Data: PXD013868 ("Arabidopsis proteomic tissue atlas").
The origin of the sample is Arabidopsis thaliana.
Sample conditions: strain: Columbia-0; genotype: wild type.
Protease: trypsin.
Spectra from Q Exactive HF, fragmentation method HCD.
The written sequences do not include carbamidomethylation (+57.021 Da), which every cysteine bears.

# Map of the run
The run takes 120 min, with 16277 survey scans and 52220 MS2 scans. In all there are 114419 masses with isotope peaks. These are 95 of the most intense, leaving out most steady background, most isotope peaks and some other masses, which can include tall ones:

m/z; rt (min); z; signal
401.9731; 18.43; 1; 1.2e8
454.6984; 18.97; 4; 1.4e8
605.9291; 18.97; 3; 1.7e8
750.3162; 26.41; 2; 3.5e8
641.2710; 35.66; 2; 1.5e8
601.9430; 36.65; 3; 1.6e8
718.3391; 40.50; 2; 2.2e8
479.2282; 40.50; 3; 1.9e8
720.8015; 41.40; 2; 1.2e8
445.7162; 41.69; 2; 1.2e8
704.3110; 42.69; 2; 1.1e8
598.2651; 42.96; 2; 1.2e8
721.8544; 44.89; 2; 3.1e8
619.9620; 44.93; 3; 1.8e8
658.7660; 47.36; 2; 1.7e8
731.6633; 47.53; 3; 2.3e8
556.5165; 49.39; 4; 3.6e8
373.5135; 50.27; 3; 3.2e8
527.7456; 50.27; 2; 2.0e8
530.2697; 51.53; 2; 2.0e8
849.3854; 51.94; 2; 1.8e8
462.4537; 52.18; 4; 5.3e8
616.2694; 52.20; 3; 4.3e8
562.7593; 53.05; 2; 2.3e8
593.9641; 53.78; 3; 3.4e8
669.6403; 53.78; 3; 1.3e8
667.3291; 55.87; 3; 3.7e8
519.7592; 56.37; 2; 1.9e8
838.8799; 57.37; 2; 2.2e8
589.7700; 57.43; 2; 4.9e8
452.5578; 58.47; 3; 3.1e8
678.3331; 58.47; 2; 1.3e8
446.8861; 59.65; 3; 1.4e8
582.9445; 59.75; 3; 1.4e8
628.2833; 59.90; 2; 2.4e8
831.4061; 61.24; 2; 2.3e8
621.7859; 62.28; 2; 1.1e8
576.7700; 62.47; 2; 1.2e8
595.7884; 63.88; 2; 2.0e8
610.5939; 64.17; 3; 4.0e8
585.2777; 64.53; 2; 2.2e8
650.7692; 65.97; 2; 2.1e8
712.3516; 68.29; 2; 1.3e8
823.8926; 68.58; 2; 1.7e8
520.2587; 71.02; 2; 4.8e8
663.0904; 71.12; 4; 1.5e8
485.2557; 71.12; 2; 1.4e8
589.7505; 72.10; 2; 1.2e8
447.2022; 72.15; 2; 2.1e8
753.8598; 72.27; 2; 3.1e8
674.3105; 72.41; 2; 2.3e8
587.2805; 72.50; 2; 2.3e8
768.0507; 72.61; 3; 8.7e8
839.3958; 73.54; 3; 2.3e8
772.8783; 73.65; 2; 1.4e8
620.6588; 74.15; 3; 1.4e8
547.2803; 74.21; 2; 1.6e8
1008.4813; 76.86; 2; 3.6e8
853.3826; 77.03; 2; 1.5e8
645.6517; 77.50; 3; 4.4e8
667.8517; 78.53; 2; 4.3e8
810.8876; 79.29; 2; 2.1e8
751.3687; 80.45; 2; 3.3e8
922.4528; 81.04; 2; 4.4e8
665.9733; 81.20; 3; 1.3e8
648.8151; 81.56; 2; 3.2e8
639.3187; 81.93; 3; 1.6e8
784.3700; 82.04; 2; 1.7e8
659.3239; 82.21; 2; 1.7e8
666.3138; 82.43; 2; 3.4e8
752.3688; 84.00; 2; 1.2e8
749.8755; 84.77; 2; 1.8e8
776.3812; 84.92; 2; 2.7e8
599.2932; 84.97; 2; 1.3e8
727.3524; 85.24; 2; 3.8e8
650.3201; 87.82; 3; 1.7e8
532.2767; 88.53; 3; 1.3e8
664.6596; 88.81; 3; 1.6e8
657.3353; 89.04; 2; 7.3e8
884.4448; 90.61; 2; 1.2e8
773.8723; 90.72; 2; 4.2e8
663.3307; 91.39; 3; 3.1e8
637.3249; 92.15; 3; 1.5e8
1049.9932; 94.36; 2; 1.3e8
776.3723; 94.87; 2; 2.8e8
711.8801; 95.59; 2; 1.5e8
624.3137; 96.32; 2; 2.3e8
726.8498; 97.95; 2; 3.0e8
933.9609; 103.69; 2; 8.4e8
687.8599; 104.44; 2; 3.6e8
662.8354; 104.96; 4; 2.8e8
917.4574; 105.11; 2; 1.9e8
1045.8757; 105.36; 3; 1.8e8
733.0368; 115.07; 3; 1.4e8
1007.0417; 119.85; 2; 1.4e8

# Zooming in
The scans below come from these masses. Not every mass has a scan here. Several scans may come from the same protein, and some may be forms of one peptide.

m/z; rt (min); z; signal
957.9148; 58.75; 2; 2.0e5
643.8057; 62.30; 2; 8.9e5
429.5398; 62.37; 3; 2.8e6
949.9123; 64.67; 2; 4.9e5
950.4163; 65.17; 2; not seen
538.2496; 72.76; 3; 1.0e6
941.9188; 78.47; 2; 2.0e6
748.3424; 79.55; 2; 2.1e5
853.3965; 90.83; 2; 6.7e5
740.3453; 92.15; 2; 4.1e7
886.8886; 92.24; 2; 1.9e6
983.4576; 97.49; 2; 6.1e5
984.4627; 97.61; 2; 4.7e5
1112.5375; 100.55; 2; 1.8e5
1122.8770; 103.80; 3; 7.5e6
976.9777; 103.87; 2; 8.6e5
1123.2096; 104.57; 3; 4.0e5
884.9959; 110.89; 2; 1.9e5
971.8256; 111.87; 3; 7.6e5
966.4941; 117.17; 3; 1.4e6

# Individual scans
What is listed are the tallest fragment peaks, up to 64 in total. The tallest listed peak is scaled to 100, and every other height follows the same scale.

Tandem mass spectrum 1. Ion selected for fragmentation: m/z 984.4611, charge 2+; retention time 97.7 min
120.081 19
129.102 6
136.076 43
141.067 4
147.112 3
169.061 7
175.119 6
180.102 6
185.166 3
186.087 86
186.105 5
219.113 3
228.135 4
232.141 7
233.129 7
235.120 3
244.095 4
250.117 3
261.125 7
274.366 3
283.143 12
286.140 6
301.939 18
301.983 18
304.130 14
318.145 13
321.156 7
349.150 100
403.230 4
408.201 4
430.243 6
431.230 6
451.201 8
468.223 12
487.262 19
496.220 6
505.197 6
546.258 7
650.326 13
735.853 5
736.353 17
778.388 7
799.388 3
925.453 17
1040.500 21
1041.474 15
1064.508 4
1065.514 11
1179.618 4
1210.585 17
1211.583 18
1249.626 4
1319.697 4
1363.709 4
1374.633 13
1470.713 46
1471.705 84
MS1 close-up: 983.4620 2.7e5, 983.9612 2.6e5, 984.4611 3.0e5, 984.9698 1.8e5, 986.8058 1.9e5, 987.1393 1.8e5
Best match: ANYFPYGIDFQYGPTGR via the M+2 peak (prob. 99%)
Source protein: GDSL esterase/lipase At4g18970 (At4g18970, Q93YW8)
Labelled peaks: imm. F at 120.081; imm. Y at 136.076; b2-NH3 at 169.061; y1 at 175.119; b2 at 186.087; y2 at 232.141; PY-CO internal at 233.129; PY internal at 261.125; GID internal at 286.140; PYG internal at 318.145; a3 at 321.156; b3 at 349.150; y4 at 430.243; PYGI internal at 431.230; a4 at 468.223; y5 at 487.262; b4 at 496.220; PYGID internal at 546.258; y6 at 650.326; y13++ at 735.853; y13++ isotope at 736.353; y7 at 778.388; y8 at 925.453; b9 at 1041.474; y11 at 1210.585; y11 isotope at 1211.583; y13 at 1470.713; y13 isotope at 1471.705

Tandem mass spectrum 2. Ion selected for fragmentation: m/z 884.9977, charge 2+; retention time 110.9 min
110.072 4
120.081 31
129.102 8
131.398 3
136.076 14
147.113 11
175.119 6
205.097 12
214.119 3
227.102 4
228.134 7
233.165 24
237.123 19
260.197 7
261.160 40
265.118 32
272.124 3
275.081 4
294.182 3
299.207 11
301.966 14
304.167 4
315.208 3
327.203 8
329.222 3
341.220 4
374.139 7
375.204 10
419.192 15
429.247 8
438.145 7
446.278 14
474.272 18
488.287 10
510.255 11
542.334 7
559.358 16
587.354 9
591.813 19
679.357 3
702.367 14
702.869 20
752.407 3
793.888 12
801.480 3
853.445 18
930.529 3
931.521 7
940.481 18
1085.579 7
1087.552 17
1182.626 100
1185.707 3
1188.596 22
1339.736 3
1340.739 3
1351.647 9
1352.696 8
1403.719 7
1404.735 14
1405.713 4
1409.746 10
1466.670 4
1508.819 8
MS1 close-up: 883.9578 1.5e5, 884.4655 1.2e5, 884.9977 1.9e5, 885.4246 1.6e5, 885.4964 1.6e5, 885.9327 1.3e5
Best match: IFVGGLPPLLEEDELK (prob. 90%)
Source protein: F1L3.34 (Q9LNP1)
Labelled peaks: imm. F at 120.081; y1-H2O at 129.102; y1 at 147.113; VGG internal at 214.119; GGL internal at 228.134; a2 at 233.165; y2 at 260.197; b2 at 261.160; FVG internal at 304.167; VGGL internal at 327.203; a5 at 446.278; b5 at 474.272; a6 at 559.358; b6 at 587.354; y10++ at 591.813; y9 at 1085.579; y10 at 1182.626; y13 at 1409.746; y14 at 1508.819

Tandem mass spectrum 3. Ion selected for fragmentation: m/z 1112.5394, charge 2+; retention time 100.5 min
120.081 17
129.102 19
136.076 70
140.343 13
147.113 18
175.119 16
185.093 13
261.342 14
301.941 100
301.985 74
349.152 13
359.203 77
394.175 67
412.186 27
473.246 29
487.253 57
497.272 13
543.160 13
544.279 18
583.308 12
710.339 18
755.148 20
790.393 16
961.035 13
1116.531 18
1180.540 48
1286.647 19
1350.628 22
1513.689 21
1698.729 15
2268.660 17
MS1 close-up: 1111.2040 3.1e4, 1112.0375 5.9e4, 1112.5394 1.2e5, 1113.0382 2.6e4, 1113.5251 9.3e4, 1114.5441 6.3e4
Best match: FTYINAYGIFQDM[Oxidation]VANPSR via the M+1 peak (prob. 98%)
Source protein: GDSL esterase/lipase At4g18970 (At4g18970, Q93YW8)
Labelled peaks: imm. F at 120.081; imm. Y at 136.076; y1 at 175.119; PS internal at 185.093; NAY internal at 349.152; y3 at 359.203; b3-H2O at 394.175; b3 at 412.186; y4 at 473.246; y5 at 544.279; b6 at 710.339; y7 at 790.393; y10 at 1180.540; y12-CH4SO at 1286.647; y12 at 1350.628; y13 at 1513.689

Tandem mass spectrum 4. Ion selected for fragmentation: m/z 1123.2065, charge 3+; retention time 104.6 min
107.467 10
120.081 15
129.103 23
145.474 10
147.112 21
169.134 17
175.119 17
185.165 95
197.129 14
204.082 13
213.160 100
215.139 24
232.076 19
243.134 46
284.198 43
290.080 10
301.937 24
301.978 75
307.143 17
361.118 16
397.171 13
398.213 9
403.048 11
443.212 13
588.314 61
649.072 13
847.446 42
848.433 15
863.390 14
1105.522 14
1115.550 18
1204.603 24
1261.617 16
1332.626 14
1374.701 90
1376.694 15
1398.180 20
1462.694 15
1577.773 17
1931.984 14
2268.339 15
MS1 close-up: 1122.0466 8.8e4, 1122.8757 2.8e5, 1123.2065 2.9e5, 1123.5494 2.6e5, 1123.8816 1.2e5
Best match: no confident match

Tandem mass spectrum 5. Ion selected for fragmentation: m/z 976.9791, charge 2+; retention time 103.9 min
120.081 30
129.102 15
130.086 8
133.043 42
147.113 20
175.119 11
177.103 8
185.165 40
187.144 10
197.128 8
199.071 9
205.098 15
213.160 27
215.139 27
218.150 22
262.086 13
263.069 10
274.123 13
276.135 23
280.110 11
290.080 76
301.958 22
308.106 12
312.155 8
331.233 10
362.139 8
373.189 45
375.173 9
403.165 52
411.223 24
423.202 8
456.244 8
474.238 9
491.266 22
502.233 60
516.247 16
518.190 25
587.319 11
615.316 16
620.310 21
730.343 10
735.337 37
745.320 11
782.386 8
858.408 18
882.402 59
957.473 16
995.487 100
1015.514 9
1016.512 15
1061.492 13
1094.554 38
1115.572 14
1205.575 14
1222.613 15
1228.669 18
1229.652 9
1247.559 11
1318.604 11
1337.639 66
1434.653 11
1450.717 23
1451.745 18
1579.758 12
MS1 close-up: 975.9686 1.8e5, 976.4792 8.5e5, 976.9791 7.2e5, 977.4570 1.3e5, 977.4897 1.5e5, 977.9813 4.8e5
Best match: VLCEIDQVLFDECLAK via the M+1 peak (prob. 99%)
Source protein: Serine/threonine protein phosphatase 2A 59 kDa regulatory subunit B' zeta isoform (B'ZETA, Q9LVE2)
Labelled peaks: imm. F at 120.081; y1-H2O at 129.102; y1-NH3 at 130.086; imm. C(cam) at 133.043; y1 at 147.113; a2 at 185.165; b2 at 213.160; y2 at 218.150; CE-CO internal at 262.086; LC internal at 274.123; CE internal at 290.080; y3 at 331.233; b3 at 373.189; LCE internal at 403.165; IDQV internal at 456.244; y4-NH3 at 474.238; y4 at 491.266; b4 at 502.233; LCEI internal at 516.247; CEID internal at 518.190; a5 at 587.319; b5 at 615.316; y5 at 620.310; b6 at 730.343; y6 at 735.337; b7 at 858.408; y7 at 882.402; b8 at 957.473; y8 at 995.487; y9 at 1094.554; y10-NH3 at 1205.575; y10 at 1222.613; y11 at 1337.639; y12 at 1450.717; y13 at 1579.758

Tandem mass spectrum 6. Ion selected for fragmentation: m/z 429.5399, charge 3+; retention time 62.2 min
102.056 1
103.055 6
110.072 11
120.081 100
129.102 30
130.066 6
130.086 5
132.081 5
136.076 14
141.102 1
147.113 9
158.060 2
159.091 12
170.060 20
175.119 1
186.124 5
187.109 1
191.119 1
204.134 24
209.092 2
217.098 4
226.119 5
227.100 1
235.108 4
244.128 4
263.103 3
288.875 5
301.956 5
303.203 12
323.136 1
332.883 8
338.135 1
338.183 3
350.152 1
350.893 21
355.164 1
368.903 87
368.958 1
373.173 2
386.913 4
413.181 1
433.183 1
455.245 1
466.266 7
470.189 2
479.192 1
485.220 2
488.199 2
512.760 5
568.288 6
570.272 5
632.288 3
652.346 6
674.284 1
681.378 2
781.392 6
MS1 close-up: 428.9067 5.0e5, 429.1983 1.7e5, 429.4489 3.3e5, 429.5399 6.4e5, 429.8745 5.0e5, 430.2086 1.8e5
Best match: FDDKEWYVGK (prob. 99%)
Source protein: Polyadenylate-binding protein 4 (PAB4, O22173)
Labelled peaks: imm. E at 102.056; imm. F at 120.081; y1-H2O at 129.102; y1-NH3 at 130.086; imm. Y at 136.076; y1 at 147.113; imm. W at 159.091; y2-H2O at 186.124; y2-NH3 at 187.109; y2 at 204.134; a2 at 235.108; DK internal at 244.128; b2 at 263.103; y3 at 303.203; WY internal at 350.152; DKE-H2O internal at 355.164; DKE internal at 373.173; y7++ at 455.245; y4 at 466.266; EWY internal at 479.192; DDKE internal at 488.199; y8++ at 512.760; y9++ at 570.272; y5 at 652.346; y6 at 781.392

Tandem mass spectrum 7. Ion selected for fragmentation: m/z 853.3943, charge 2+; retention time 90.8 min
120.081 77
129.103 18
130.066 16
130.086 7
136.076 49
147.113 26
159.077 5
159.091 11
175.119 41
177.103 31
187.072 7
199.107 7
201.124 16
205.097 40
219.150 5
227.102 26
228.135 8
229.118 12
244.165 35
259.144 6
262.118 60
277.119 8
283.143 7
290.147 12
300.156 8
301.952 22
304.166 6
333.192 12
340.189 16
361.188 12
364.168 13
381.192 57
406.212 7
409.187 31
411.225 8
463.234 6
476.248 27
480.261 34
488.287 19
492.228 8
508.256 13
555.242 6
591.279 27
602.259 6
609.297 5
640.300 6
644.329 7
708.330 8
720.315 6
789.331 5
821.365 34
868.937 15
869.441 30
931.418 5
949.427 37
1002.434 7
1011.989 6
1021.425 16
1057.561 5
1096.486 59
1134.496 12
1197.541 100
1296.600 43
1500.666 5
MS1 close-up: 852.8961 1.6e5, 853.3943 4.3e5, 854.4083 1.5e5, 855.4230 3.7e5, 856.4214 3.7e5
Best match: GFGFVTFQTEDSVDR via the M+1 peak (prob. 99%)
Source protein: F1L3.34 (Q9LNP1)
Labelled peaks: imm. F at 120.081; y1 at 175.119; a2 at 177.103; VT internal at 201.124; b2 at 205.097; b3 at 262.118; y2 at 290.147; GFV internal at 304.166; a4 at 381.192; b4 at 409.187; y4 at 476.248; a5 at 480.261; b5 at 508.256; y5 at 591.279; b6 at 609.297; y11-NH3++ at 640.300; y6 at 720.315; y7 at 821.365; y8-H2O at 931.418; y8 at 949.427; y9 at 1096.486; y10 at 1197.541; y11 at 1296.600

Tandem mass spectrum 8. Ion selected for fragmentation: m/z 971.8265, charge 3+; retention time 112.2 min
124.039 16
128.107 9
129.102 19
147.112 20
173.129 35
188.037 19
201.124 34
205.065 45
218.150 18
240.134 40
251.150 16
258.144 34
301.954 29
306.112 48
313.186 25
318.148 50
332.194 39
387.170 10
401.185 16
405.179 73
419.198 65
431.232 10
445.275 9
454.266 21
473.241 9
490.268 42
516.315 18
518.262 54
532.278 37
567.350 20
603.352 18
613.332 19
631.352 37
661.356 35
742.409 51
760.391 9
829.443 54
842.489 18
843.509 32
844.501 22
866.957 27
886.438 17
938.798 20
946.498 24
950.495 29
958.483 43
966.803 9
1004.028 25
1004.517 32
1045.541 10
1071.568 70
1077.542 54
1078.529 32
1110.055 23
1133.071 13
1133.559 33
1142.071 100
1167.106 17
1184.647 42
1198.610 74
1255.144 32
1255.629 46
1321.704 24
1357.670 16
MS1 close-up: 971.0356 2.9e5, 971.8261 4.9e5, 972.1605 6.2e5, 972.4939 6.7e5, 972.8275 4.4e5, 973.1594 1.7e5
Best match: VTGM[Oxidation]LLEM[Oxidation]DQTEVLHLLESPEALNAK (prob. 99%)
Source protein: Polyadenylate-binding protein 4 (PAB4, O22173)
Labelled peaks: y1-H2O at 129.102; y1 at 147.112; a2 at 173.129; b2 at 201.124; GM[Oxidation] internal at 205.065; y2 at 218.150; b3-H2O at 240.134; LH internal at 251.150; b3 at 258.144; TGM[Oxidation] internal at 306.112; GM[Oxidation]L internal at 318.148; y3 at 332.194; b4-H2O at 387.170; b4 at 405.179; TGM[Oxidation]L internal at 419.198; GM[Oxidation]LL internal at 431.232; y4 at 445.275; b5-CH4SO at 454.266; a5 at 490.268; y5 at 516.315; b5 at 518.262; b6-CH4SO at 567.350; a6 at 603.352; b6-H2O at 613.332; b6 at 631.352; y12++ at 661.356; y7 at 742.409; b7 at 760.391; y8 at 829.443; y25+++ at 938.798; y17++ at 946.498; parent-CH4SO+++ at 950.495; y9 at 958.483; y18++ at 1004.028; y19-CH4SO++ at 1045.541; y10 at 1071.568; y19++ at 1077.542; y20-CH4SO++ at 1110.055; y20-H2O++ at 1133.071; y20-NH3++ at 1133.559; y20++ at 1142.071; y11 at 1184.647; y21++ at 1198.610; y22++ at 1255.144; y12 at 1321.704

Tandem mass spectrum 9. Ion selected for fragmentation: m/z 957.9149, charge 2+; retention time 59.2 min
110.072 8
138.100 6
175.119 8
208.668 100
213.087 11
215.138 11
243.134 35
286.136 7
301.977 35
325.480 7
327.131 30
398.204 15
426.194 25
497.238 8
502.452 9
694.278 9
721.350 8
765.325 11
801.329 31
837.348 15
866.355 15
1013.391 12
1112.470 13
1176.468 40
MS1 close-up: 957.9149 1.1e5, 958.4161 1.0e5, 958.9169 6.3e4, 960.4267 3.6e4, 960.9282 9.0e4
Best match: EIAPDNVYM[Oxidation]TAQEM[Oxidation]DR (prob. 99%)
Source protein: Probable receptor-like protein kinase At5g24010 (At5g24010, Q9FLW0)
Labelled peaks: y1 at 175.119; a2 at 215.138; b2 at 243.134; PDN internal at 327.131; PDNV internal at 426.194; y5 at 694.278; b7-H2O at 721.350; y6 at 765.325; y13++ at 801.329; y7 at 866.355; y8 at 1013.391; y9-CH4SO at 1112.470; y9 at 1176.468

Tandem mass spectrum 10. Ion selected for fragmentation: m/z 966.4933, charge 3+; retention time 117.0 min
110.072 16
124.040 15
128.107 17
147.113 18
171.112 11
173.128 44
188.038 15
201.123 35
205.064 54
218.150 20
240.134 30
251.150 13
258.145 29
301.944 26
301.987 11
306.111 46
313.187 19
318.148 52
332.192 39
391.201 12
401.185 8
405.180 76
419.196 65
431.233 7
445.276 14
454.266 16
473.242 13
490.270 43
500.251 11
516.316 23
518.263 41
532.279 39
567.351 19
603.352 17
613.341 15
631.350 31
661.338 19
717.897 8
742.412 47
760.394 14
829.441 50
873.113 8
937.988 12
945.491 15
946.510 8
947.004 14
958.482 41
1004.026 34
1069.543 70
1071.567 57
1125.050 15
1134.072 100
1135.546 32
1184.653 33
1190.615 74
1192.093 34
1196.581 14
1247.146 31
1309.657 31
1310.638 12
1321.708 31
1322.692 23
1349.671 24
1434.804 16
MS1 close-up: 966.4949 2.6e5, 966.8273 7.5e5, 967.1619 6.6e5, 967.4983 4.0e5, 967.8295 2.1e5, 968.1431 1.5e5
Relative to scan 8, this peptide measures about 16.00 Da lighter. The peaks in common include that scan's y7, y8, y9, y10, y11, y12, y17++ and y18++. Shifted by that mass, divided by the ion's charge: scan 8's y19++ to 1069.543, y20++ to 1134.072, y21++ to 1190.615, y22++ to 1247.146.
Best match: VTGM[Oxidation]LLEMDQTEVLHLLESPEALNAK (prob. 99%)
Source protein: Polyadenylate-binding protein 4 (PAB4, O22173)
Labelled peaks: imm. H at 110.072; y1 at 147.113; a2 at 173.128; b2 at 201.123; GM[Oxidation] internal at 205.064; y2 at 218.150; b3-H2O at 240.134; LH internal at 251.150; b3 at 258.145; TGM[Oxidation] internal at 306.111; GM[Oxidation]L internal at 318.148; y3 at 332.192; b4 at 405.180; TGM[Oxidation]L internal at 419.196; GM[Oxidation]LL internal at 431.233; y4 at 445.276; b5-CH4SO at 454.266; a5 at 490.270; b5-H2O at 500.251; y5 at 516.316; b5 at 518.263; b6-CH4SO at 567.351; a6 at 603.352; b6-H2O at 613.341; b6 at 631.350; y13++ at 717.897; y7 at 742.412; b7 at 760.394; y8 at 829.441; y17-NH3++ at 937.988; y17++ at 946.510; y17++ isotope at 947.004; y9 at 958.482; y18++ at 1004.026; y19++ at 1069.543; y10 at 1071.567; y20-H2O++ at 1125.050; y20++ at 1134.072; y11 at 1184.653; y21++ at 1190.615; y22++ at 1247.146; y12 at 1321.708; y13 at 1434.804

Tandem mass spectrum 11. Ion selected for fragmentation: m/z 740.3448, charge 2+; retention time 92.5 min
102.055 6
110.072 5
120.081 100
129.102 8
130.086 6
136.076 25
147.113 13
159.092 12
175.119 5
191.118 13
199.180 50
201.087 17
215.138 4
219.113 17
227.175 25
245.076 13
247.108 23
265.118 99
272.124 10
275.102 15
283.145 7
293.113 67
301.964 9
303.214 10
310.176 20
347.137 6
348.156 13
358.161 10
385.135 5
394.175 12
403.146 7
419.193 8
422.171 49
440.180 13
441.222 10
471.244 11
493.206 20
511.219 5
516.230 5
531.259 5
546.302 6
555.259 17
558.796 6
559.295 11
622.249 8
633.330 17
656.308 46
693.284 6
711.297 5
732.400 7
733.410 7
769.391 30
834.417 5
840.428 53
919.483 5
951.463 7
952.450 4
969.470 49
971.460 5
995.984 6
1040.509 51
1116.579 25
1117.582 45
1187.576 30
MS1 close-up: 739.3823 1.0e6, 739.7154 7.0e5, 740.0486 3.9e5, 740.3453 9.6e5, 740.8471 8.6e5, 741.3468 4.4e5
Best match: EYFAEAITNMYK (prob. 99%)
Source protein: Long chain acyl-CoA synthetase 6, peroxisomal (LACS6, Q8LPS1)
Labelled peaks: a1 at 102.055; imm. F at 120.081; y1-H2O at 129.102; y1-NH3 at 130.086; imm. Y at 136.076; y1 at 147.113; FA-CO internal at 191.118; AE internal at 201.087; IT internal at 215.138; FA internal at 219.113; a2 at 265.118; AEA internal at 272.124; b2-H2O at 275.102; b2 at 293.113; y2 at 310.176; TNM internal at 347.137; FAE internal at 348.156; FAEA internal at 419.193; b3-H2O at 422.171; b3 at 440.180; b4-H2O at 493.206; b4 at 511.219; y4 at 555.259; b5-H2O at 622.249; y5 at 656.308; b6-H2O at 693.284; b6 at 711.297; y6 at 769.391; y7 at 840.428; y8-H2O at 951.463; y8-NH3 at 952.450; y8 at 969.470; y9 at 1040.509; y10 at 1187.576
Another precursor seems to contribute: LLEDIDETGIPTWVSGADRK, 3+, precursor 739.05. Ions: b2 at 227.175; y2 at 303.214; b4 at 471.244; y5 at 546.302; y6 at 633.330; y7 at 732.400; y10 at 1116.579

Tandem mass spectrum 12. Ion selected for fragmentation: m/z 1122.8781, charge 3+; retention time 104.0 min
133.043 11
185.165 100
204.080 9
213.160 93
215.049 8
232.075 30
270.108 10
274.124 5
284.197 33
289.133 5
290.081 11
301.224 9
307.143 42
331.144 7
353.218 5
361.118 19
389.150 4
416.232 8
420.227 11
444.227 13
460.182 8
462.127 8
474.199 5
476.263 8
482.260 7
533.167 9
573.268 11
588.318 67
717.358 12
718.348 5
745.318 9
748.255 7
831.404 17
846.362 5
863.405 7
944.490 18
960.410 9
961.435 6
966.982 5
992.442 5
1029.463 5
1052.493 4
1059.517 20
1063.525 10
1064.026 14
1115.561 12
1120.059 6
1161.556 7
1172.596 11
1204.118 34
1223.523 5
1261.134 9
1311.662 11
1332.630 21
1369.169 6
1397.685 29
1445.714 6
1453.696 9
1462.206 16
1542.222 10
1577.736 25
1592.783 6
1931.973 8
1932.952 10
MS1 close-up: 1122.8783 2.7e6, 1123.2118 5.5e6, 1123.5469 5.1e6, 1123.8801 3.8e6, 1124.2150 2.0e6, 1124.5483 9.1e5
Best match: IVACEGDTNPALGHPIEFICLDLNEPAICK (prob. 99%)
Source protein: NADH dehydrogenase [ubiquinone] iron-sulfur protein 6, mitochondrial (At3g03070, Q9M9M6)
Labelled peaks: imm. C(cam) at 133.043; a2 at 185.165; AC-CO internal at 204.080; b2 at 213.160; AC internal at 232.075; IC internal at 274.124; b3 at 284.197; y2-H2O at 289.133; CE internal at 290.081; y2 at 307.143; VAC internal at 331.144; ACE internal at 361.118; CLD internal at 389.150; a4 at 416.232; y3 at 420.227; b4 at 444.227; CEGD internal at 462.127; PALGH internal at 476.263; b5 at 573.268; y5 at 588.318; y6 at 717.358; b7 at 745.318; y7 at 831.404; b8 at 846.362; y8 at 944.490; b9 at 960.410; y9 at 1059.517; y18++ at 1063.525; y18++ isotope at 1064.026; y19++ at 1120.059; y10 at 1172.596; y21++ at 1204.118; y22++ at 1261.134; y23++ at 1311.662; y11 at 1332.630; y24++ at 1369.169; y25++ at 1397.685; y12 at 1445.714; y26-NH3++ at 1453.696; y26++ at 1462.206; y27++ at 1542.222; y28++ at 1577.736; y13 at 1592.783; y16 at 1931.973

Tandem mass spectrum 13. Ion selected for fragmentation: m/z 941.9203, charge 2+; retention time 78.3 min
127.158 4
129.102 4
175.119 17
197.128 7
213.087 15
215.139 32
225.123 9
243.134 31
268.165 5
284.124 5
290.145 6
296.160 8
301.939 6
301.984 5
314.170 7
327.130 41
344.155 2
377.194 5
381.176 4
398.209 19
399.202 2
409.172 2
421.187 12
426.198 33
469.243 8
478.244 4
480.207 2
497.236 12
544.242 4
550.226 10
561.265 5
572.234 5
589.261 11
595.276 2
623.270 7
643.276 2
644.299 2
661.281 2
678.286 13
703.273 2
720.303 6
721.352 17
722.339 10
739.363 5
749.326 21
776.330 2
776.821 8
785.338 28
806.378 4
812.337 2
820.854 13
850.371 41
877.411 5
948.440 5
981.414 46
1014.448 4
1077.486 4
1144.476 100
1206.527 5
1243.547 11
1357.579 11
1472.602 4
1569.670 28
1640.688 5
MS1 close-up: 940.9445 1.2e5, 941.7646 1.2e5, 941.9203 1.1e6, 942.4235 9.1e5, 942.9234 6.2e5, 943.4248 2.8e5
Relative to scan 9, this peptide measures about 31.99 Da lighter. The peaks in common include scan 9's b2 and y1. Moved by the same mass, divided by the ion's charge: scan 9's y8 to 981.414, y9 to 1144.476, y13++ to 785.338.
Best match: EIAPDNVYMTAQEMDR (prob. 99%)
Source protein: Probable receptor-like protein kinase At5g24010 (At5g24010, Q9FLW0)
Labelled peaks: y1 at 175.119; PD internal at 213.087; a2 at 215.139; b2-H2O at 225.123; b2 at 243.134; APD internal at 284.124; y2 at 290.145; b3-H2O at 296.160; b3 at 314.170; PDN internal at 327.130; y3 at 421.187; PDNV internal at 426.198; y4 at 550.226; PDNVY internal at 589.261; b6-NH3 at 623.270; y5 at 678.286; PDNVYM internal at 720.303; b7-H2O at 721.352; b7-NH3 at 722.339; b7 at 739.363; y6 at 749.326; y13-H2O++ at 776.330; y13-NH3++ at 776.821; y13++ at 785.338; y14-NH3++ at 812.337; y14++ at 820.854; y7 at 850.371; y8 at 981.414; y9 at 1144.476; y10 at 1243.547; y11 at 1357.579; y12 at 1472.602; y13 at 1569.670; y14 at 1640.688

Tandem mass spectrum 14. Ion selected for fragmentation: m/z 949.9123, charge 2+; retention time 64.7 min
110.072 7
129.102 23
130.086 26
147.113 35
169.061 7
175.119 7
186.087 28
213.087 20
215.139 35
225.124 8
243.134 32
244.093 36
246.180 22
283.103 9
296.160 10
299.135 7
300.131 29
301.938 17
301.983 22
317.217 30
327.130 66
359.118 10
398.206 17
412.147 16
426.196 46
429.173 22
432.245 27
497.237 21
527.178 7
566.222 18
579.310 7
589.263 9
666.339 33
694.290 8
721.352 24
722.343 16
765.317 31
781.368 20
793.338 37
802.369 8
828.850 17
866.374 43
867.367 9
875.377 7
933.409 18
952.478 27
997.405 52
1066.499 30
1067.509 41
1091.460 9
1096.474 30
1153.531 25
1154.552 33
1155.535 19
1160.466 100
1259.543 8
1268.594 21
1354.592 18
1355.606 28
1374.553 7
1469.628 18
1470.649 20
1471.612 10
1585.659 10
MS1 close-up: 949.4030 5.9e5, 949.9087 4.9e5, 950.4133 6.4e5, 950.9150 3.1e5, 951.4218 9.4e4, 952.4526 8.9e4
Compared with scan 9, this peptide measures about 16.01 Da lighter. Recurring here: that scan's b2, y1, y5, y6 and y7. Moved by the same mass, divided by the ion's charge: that scan's y8 to 997.405, y9 to 1160.466, y13++ to 793.338.
Best match: EIAPDNVYMTAQEM[Oxidation]DR (prob. 90%)
Source protein: Probable receptor-like protein kinase At5g24010 (At5g24010, Q9FLW0)
Labelled peaks: y1 at 175.119; a2 at 215.139; b2-H2O at 225.124; b2 at 243.134; b3-H2O at 296.160; PDN internal at 327.130; PDNV internal at 426.196; y4 at 566.222; PDNVY internal at 589.263; y5 at 694.290; b7-H2O at 721.352; b7-NH3 at 722.343; y6 at 765.317; y13++ at 793.338; y7-CH4SO at 802.369; y14++ at 828.850; y7 at 866.374; y8-CH4SO at 933.409; y8 at 997.405; y9-CH4SO at 1096.474; y9 at 1160.466; y10 at 1259.543; y13 at 1585.659

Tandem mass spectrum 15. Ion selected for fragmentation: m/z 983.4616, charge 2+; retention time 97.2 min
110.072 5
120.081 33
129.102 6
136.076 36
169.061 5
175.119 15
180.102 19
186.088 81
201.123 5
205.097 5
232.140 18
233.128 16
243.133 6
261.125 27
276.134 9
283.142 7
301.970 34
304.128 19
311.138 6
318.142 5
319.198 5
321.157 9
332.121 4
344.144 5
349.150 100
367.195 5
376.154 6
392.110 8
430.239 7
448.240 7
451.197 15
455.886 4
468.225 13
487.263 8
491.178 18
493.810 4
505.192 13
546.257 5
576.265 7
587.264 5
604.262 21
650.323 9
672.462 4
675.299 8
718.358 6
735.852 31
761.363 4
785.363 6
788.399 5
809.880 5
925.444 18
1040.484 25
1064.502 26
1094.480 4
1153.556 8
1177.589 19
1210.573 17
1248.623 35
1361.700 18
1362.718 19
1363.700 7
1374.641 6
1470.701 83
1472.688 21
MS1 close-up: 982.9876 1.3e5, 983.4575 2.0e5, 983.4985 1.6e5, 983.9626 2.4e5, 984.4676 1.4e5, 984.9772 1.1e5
Best match: ANYFPYGIDFQYGPTGR (prob. 99%)
Source protein: GDSL esterase/lipase At4g18970 (At4g18970, Q93YW8)
Labelled peaks: imm. F at 120.081; imm. Y at 136.076; b2-NH3 at 169.061; y1 at 175.119; b2 at 186.088; y2 at 232.140; FQ internal at 276.134; YF-CO internal at 283.142; YF internal at 311.138; PYG internal at 318.142; a3 at 321.157; b3-NH3 at 332.121; b3 at 349.150; y4 at 430.239; y5 at 487.263; PYGID internal at 546.257; y6 at 650.323; y13++ at 735.852; y7-NH3 at 761.363; y8 at 925.444; y9 at 1040.484; y10 at 1153.556; y11 at 1210.573; y13 at 1470.701
Another precursor seems to contribute: IM[Oxidation]DEVIAISSEEAIETAK, 2+, precursor 983.00. Ions: b2 at 261.125; y3 at 319.198; b3 at 376.154; y4 at 448.240; b5 at 604.262; y11 at 1177.589; y12 at 1248.623

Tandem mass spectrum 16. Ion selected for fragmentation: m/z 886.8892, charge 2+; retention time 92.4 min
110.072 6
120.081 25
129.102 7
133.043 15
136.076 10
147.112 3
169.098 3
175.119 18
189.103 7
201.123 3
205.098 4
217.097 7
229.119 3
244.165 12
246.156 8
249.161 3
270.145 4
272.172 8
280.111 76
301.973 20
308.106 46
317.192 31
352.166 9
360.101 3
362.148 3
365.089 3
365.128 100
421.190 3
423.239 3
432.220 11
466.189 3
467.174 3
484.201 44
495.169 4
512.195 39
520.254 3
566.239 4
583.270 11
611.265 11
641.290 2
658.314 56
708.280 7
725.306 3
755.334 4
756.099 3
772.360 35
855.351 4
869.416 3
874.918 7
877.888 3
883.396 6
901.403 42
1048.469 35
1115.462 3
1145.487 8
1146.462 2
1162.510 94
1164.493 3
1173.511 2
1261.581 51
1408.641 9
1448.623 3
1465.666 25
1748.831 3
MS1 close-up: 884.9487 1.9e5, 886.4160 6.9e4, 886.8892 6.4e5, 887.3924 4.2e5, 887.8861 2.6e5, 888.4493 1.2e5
Best match: CFGFVNFENPEDAAR (prob. 99%)
Source protein: Polyadenylate-binding protein 4 (PAB4, O22173)
Labelled peaks: imm. F at 120.081; a1 at 133.043; y1 at 175.119; FG internal at 205.098; y2 at 246.156; a2 at 280.111; b2 at 308.106; y3 at 317.192; FGF internal at 352.166; b3 at 365.128; y4 at 432.220; a4 at 484.201; b4 at 512.195; a5 at 583.270; b5 at 611.265; y6-NH3 at 641.290; y6 at 658.314; b6-NH3 at 708.280; b6 at 725.306; y7-NH3 at 755.334; y7 at 772.360; b7-NH3 at 855.351; parent-H2O++ at 877.888; y8-H2O at 883.396; y8 at 901.403; y9 at 1048.469; b9 at 1115.462; y10-NH3 at 1145.487; y10 at 1162.510; y11 at 1261.581; y12 at 1408.641; y13 at 1465.666

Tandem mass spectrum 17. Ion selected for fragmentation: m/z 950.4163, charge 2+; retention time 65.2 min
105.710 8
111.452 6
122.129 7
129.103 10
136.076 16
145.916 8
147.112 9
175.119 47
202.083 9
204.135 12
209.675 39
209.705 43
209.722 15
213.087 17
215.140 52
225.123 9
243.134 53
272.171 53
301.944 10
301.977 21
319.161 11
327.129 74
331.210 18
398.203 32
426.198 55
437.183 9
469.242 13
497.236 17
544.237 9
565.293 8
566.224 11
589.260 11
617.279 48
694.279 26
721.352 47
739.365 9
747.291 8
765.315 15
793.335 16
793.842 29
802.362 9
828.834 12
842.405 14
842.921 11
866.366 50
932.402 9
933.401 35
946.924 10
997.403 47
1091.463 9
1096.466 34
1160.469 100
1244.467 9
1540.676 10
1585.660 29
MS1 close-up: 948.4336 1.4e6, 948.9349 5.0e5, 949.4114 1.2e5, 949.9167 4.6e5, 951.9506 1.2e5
Best match: EIAPDNVYMTAQEM[Oxidation]DR via the M+1 peak (prob. 99%)
Source protein: Probable receptor-like protein kinase At5g24010 (At5g24010, Q9FLW0)
Labelled peaks: imm. Y at 136.076; y1 at 175.119; PD internal at 213.087; a2 at 215.140; b2-H2O at 225.123; b2 at 243.134; PDN internal at 327.129; PDNV internal at 426.198; y3 at 437.183; y4 at 566.224; PDNVY internal at 589.260; y5 at 694.279; b7-H2O at 721.352; b7 at 739.365; y6 at 765.315; y13++ at 793.335; y13++ isotope at 793.842; y7 at 866.366; y8 at 997.403; y9-CH4SO at 1096.466; y9 at 1160.469; y13 at 1585.660

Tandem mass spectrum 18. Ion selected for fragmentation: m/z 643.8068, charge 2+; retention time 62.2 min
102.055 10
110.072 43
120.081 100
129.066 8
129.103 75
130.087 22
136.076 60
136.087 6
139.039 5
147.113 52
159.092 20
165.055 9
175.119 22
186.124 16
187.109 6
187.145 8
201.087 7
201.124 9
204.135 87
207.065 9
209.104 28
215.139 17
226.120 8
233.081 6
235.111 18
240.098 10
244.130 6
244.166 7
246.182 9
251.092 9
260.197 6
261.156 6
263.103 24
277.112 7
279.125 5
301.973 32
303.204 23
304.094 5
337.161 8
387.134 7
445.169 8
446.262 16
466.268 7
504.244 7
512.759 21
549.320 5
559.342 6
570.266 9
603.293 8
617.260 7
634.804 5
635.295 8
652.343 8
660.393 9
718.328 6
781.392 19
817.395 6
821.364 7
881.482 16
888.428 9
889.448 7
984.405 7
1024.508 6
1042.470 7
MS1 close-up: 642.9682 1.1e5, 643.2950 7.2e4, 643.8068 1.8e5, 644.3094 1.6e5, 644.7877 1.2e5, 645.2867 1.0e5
Same neutral mass as scan 6, at another charge and at about the same time. The peaks in common include that scan's y1, y2, y3, y4, y5, y6, y8++ and y9++.
Best match: FDDKEWYVGK (prob. 99%)
Source protein: Polyadenylate-binding protein 4 (PAB4, O22173)
Labelled peaks: imm. E at 102.055; imm. F at 120.081; y1-H2O at 129.103; y1-NH3 at 130.087; imm. Y at 136.076; y1 at 147.113; imm. W at 159.092; y2-H2O at 186.124; y2-NH3 at 187.109; y2 at 204.135; a2 at 235.111; DK internal at 244.130; b2 at 263.103; y3 at 303.204; y4 at 466.268; y8-NH3++ at 504.244; y8++ at 512.759; y9++ at 570.266; b5-H2O at 617.260; parent-H2O++ at 634.804; parent-NH3++ at 635.295; y5 at 652.343; y6 at 781.392; b7 at 984.405; y8 at 1024.508

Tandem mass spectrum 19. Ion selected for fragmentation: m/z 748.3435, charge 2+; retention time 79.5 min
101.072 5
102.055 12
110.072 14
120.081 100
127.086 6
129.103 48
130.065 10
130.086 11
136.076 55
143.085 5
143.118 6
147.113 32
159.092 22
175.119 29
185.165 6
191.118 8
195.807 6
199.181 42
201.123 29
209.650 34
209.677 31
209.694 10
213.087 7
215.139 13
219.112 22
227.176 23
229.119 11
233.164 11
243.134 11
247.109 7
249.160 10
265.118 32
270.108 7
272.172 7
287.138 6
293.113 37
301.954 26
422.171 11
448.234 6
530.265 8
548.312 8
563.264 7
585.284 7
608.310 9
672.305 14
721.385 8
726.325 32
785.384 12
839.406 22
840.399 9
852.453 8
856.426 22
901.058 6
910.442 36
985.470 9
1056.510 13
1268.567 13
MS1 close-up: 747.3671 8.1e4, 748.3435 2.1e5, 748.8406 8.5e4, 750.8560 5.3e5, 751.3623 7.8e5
Relative to scan 11, the neutral mass is about 16.00 Da heavier. Recurring here: that scan's b2 and y1. Shifted by that mass: that scan's y5 to 672.305, y6 to 785.384, y7 to 856.426, y8 to 985.470, y9 to 1056.510.
Best match: EYFAEAITNM[Oxidation]YK (prob. 99%)
Source protein: Long chain acyl-CoA synthetase 6, peroxisomal (LACS6, Q8LPS1)
Labelled peaks: a1 at 102.055; imm. F at 120.081; y1-H2O at 129.103; y1-NH3 at 130.086; imm. Y at 136.076; y1 at 147.113; a2 at 265.118; b2 at 293.113; b3-H2O at 422.171; y5-CH4SO at 608.310; y5 at 672.305; y6-CH4SO at 721.385; y6 at 785.384; y7-NH3 at 839.406; y7 at 856.426; y8 at 985.470; y9 at 1056.510

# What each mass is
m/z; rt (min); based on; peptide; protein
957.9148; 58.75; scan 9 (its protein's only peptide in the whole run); EIAPDNVYM[Oxidation]TAQEM[Oxidation]DR; At5g24010 (rests on one peptide)
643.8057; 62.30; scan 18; FDDKEWYVGK; PAB4
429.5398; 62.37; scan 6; FDDKEWYVGK; PAB4
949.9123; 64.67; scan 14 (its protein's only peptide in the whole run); EIAPDNVYMTAQEM[Oxidation]DR; At5g24010 (rests on one peptide)
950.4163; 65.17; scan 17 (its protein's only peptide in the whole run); EIAPDNVYMTAQEM[Oxidation]DR via the M+1 peak; At5g24010 (rests on one peptide)
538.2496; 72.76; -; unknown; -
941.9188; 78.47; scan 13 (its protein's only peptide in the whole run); EIAPDNVYMTAQEMDR; At5g24010 (rests on one peptide)
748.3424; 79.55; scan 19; EYFAEAITNM[Oxidation]YK; LACS6
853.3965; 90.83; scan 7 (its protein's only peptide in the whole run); GFGFVTFQTEDSVDR via the M+1 peak; F1L3.34 (Q9LNP1) (rests on one peptide)
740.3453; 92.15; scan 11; EYFAEAITNMYK; LACS6
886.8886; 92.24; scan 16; CFGFVNFENPEDAAR; PAB4
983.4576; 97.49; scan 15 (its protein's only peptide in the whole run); ANYFPYGIDFQYGPTGR; At4g18970 (rests on one peptide)
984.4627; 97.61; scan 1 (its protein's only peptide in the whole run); ANYFPYGIDFQYGPTGR via the M+2 peak; At4g18970 (rests on one peptide)
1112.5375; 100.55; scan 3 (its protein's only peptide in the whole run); FTYINAYGIFQDM[Oxidation]VANPSR via the M+1 peak; At4g18970 (rests on one peptide)
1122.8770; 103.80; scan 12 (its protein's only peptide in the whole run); IVACEGDTNPALGHPIEFICLDLNEPAICK; At3g03070 (rests on one peptide)
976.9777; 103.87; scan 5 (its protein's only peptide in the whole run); VLCEIDQVLFDECLAK via the M+1 peak; B'ZETA (rests on one peptide)
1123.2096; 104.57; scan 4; unknown; -
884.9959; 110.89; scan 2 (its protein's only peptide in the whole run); IFVGGLPPLLEEDELK; F1L3.34 (Q9LNP1) (rests on one peptide)
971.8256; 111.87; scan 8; VTGM[Oxidation]LLEM[Oxidation]DQTEVLHLLESPEALNAK; PAB4
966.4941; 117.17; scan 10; VTGM[Oxidation]LLEMDQTEVLHLLESPEALNAK; PAB4

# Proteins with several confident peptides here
- Scans 1, 3 and 15: 2 peptides of GDSL esterase/lipase At4g18970 (At4g18970, Q93YW8). These scans cover residues 51-67 and 268-286 of its 361 residues.
- Scans 2 and 7: 2 peptides of F1L3.34 (Q9LNP1). These scans cover residues 182-197 and 222-236 of its 392 residues.
- Scans 6, 8, 10, 16 and 18: 3 peptides of Polyadenylate-binding protein 4 (PAB4, O22173). These scans cover residues 266-280, 290-299 and 597-622 of its 662 residues.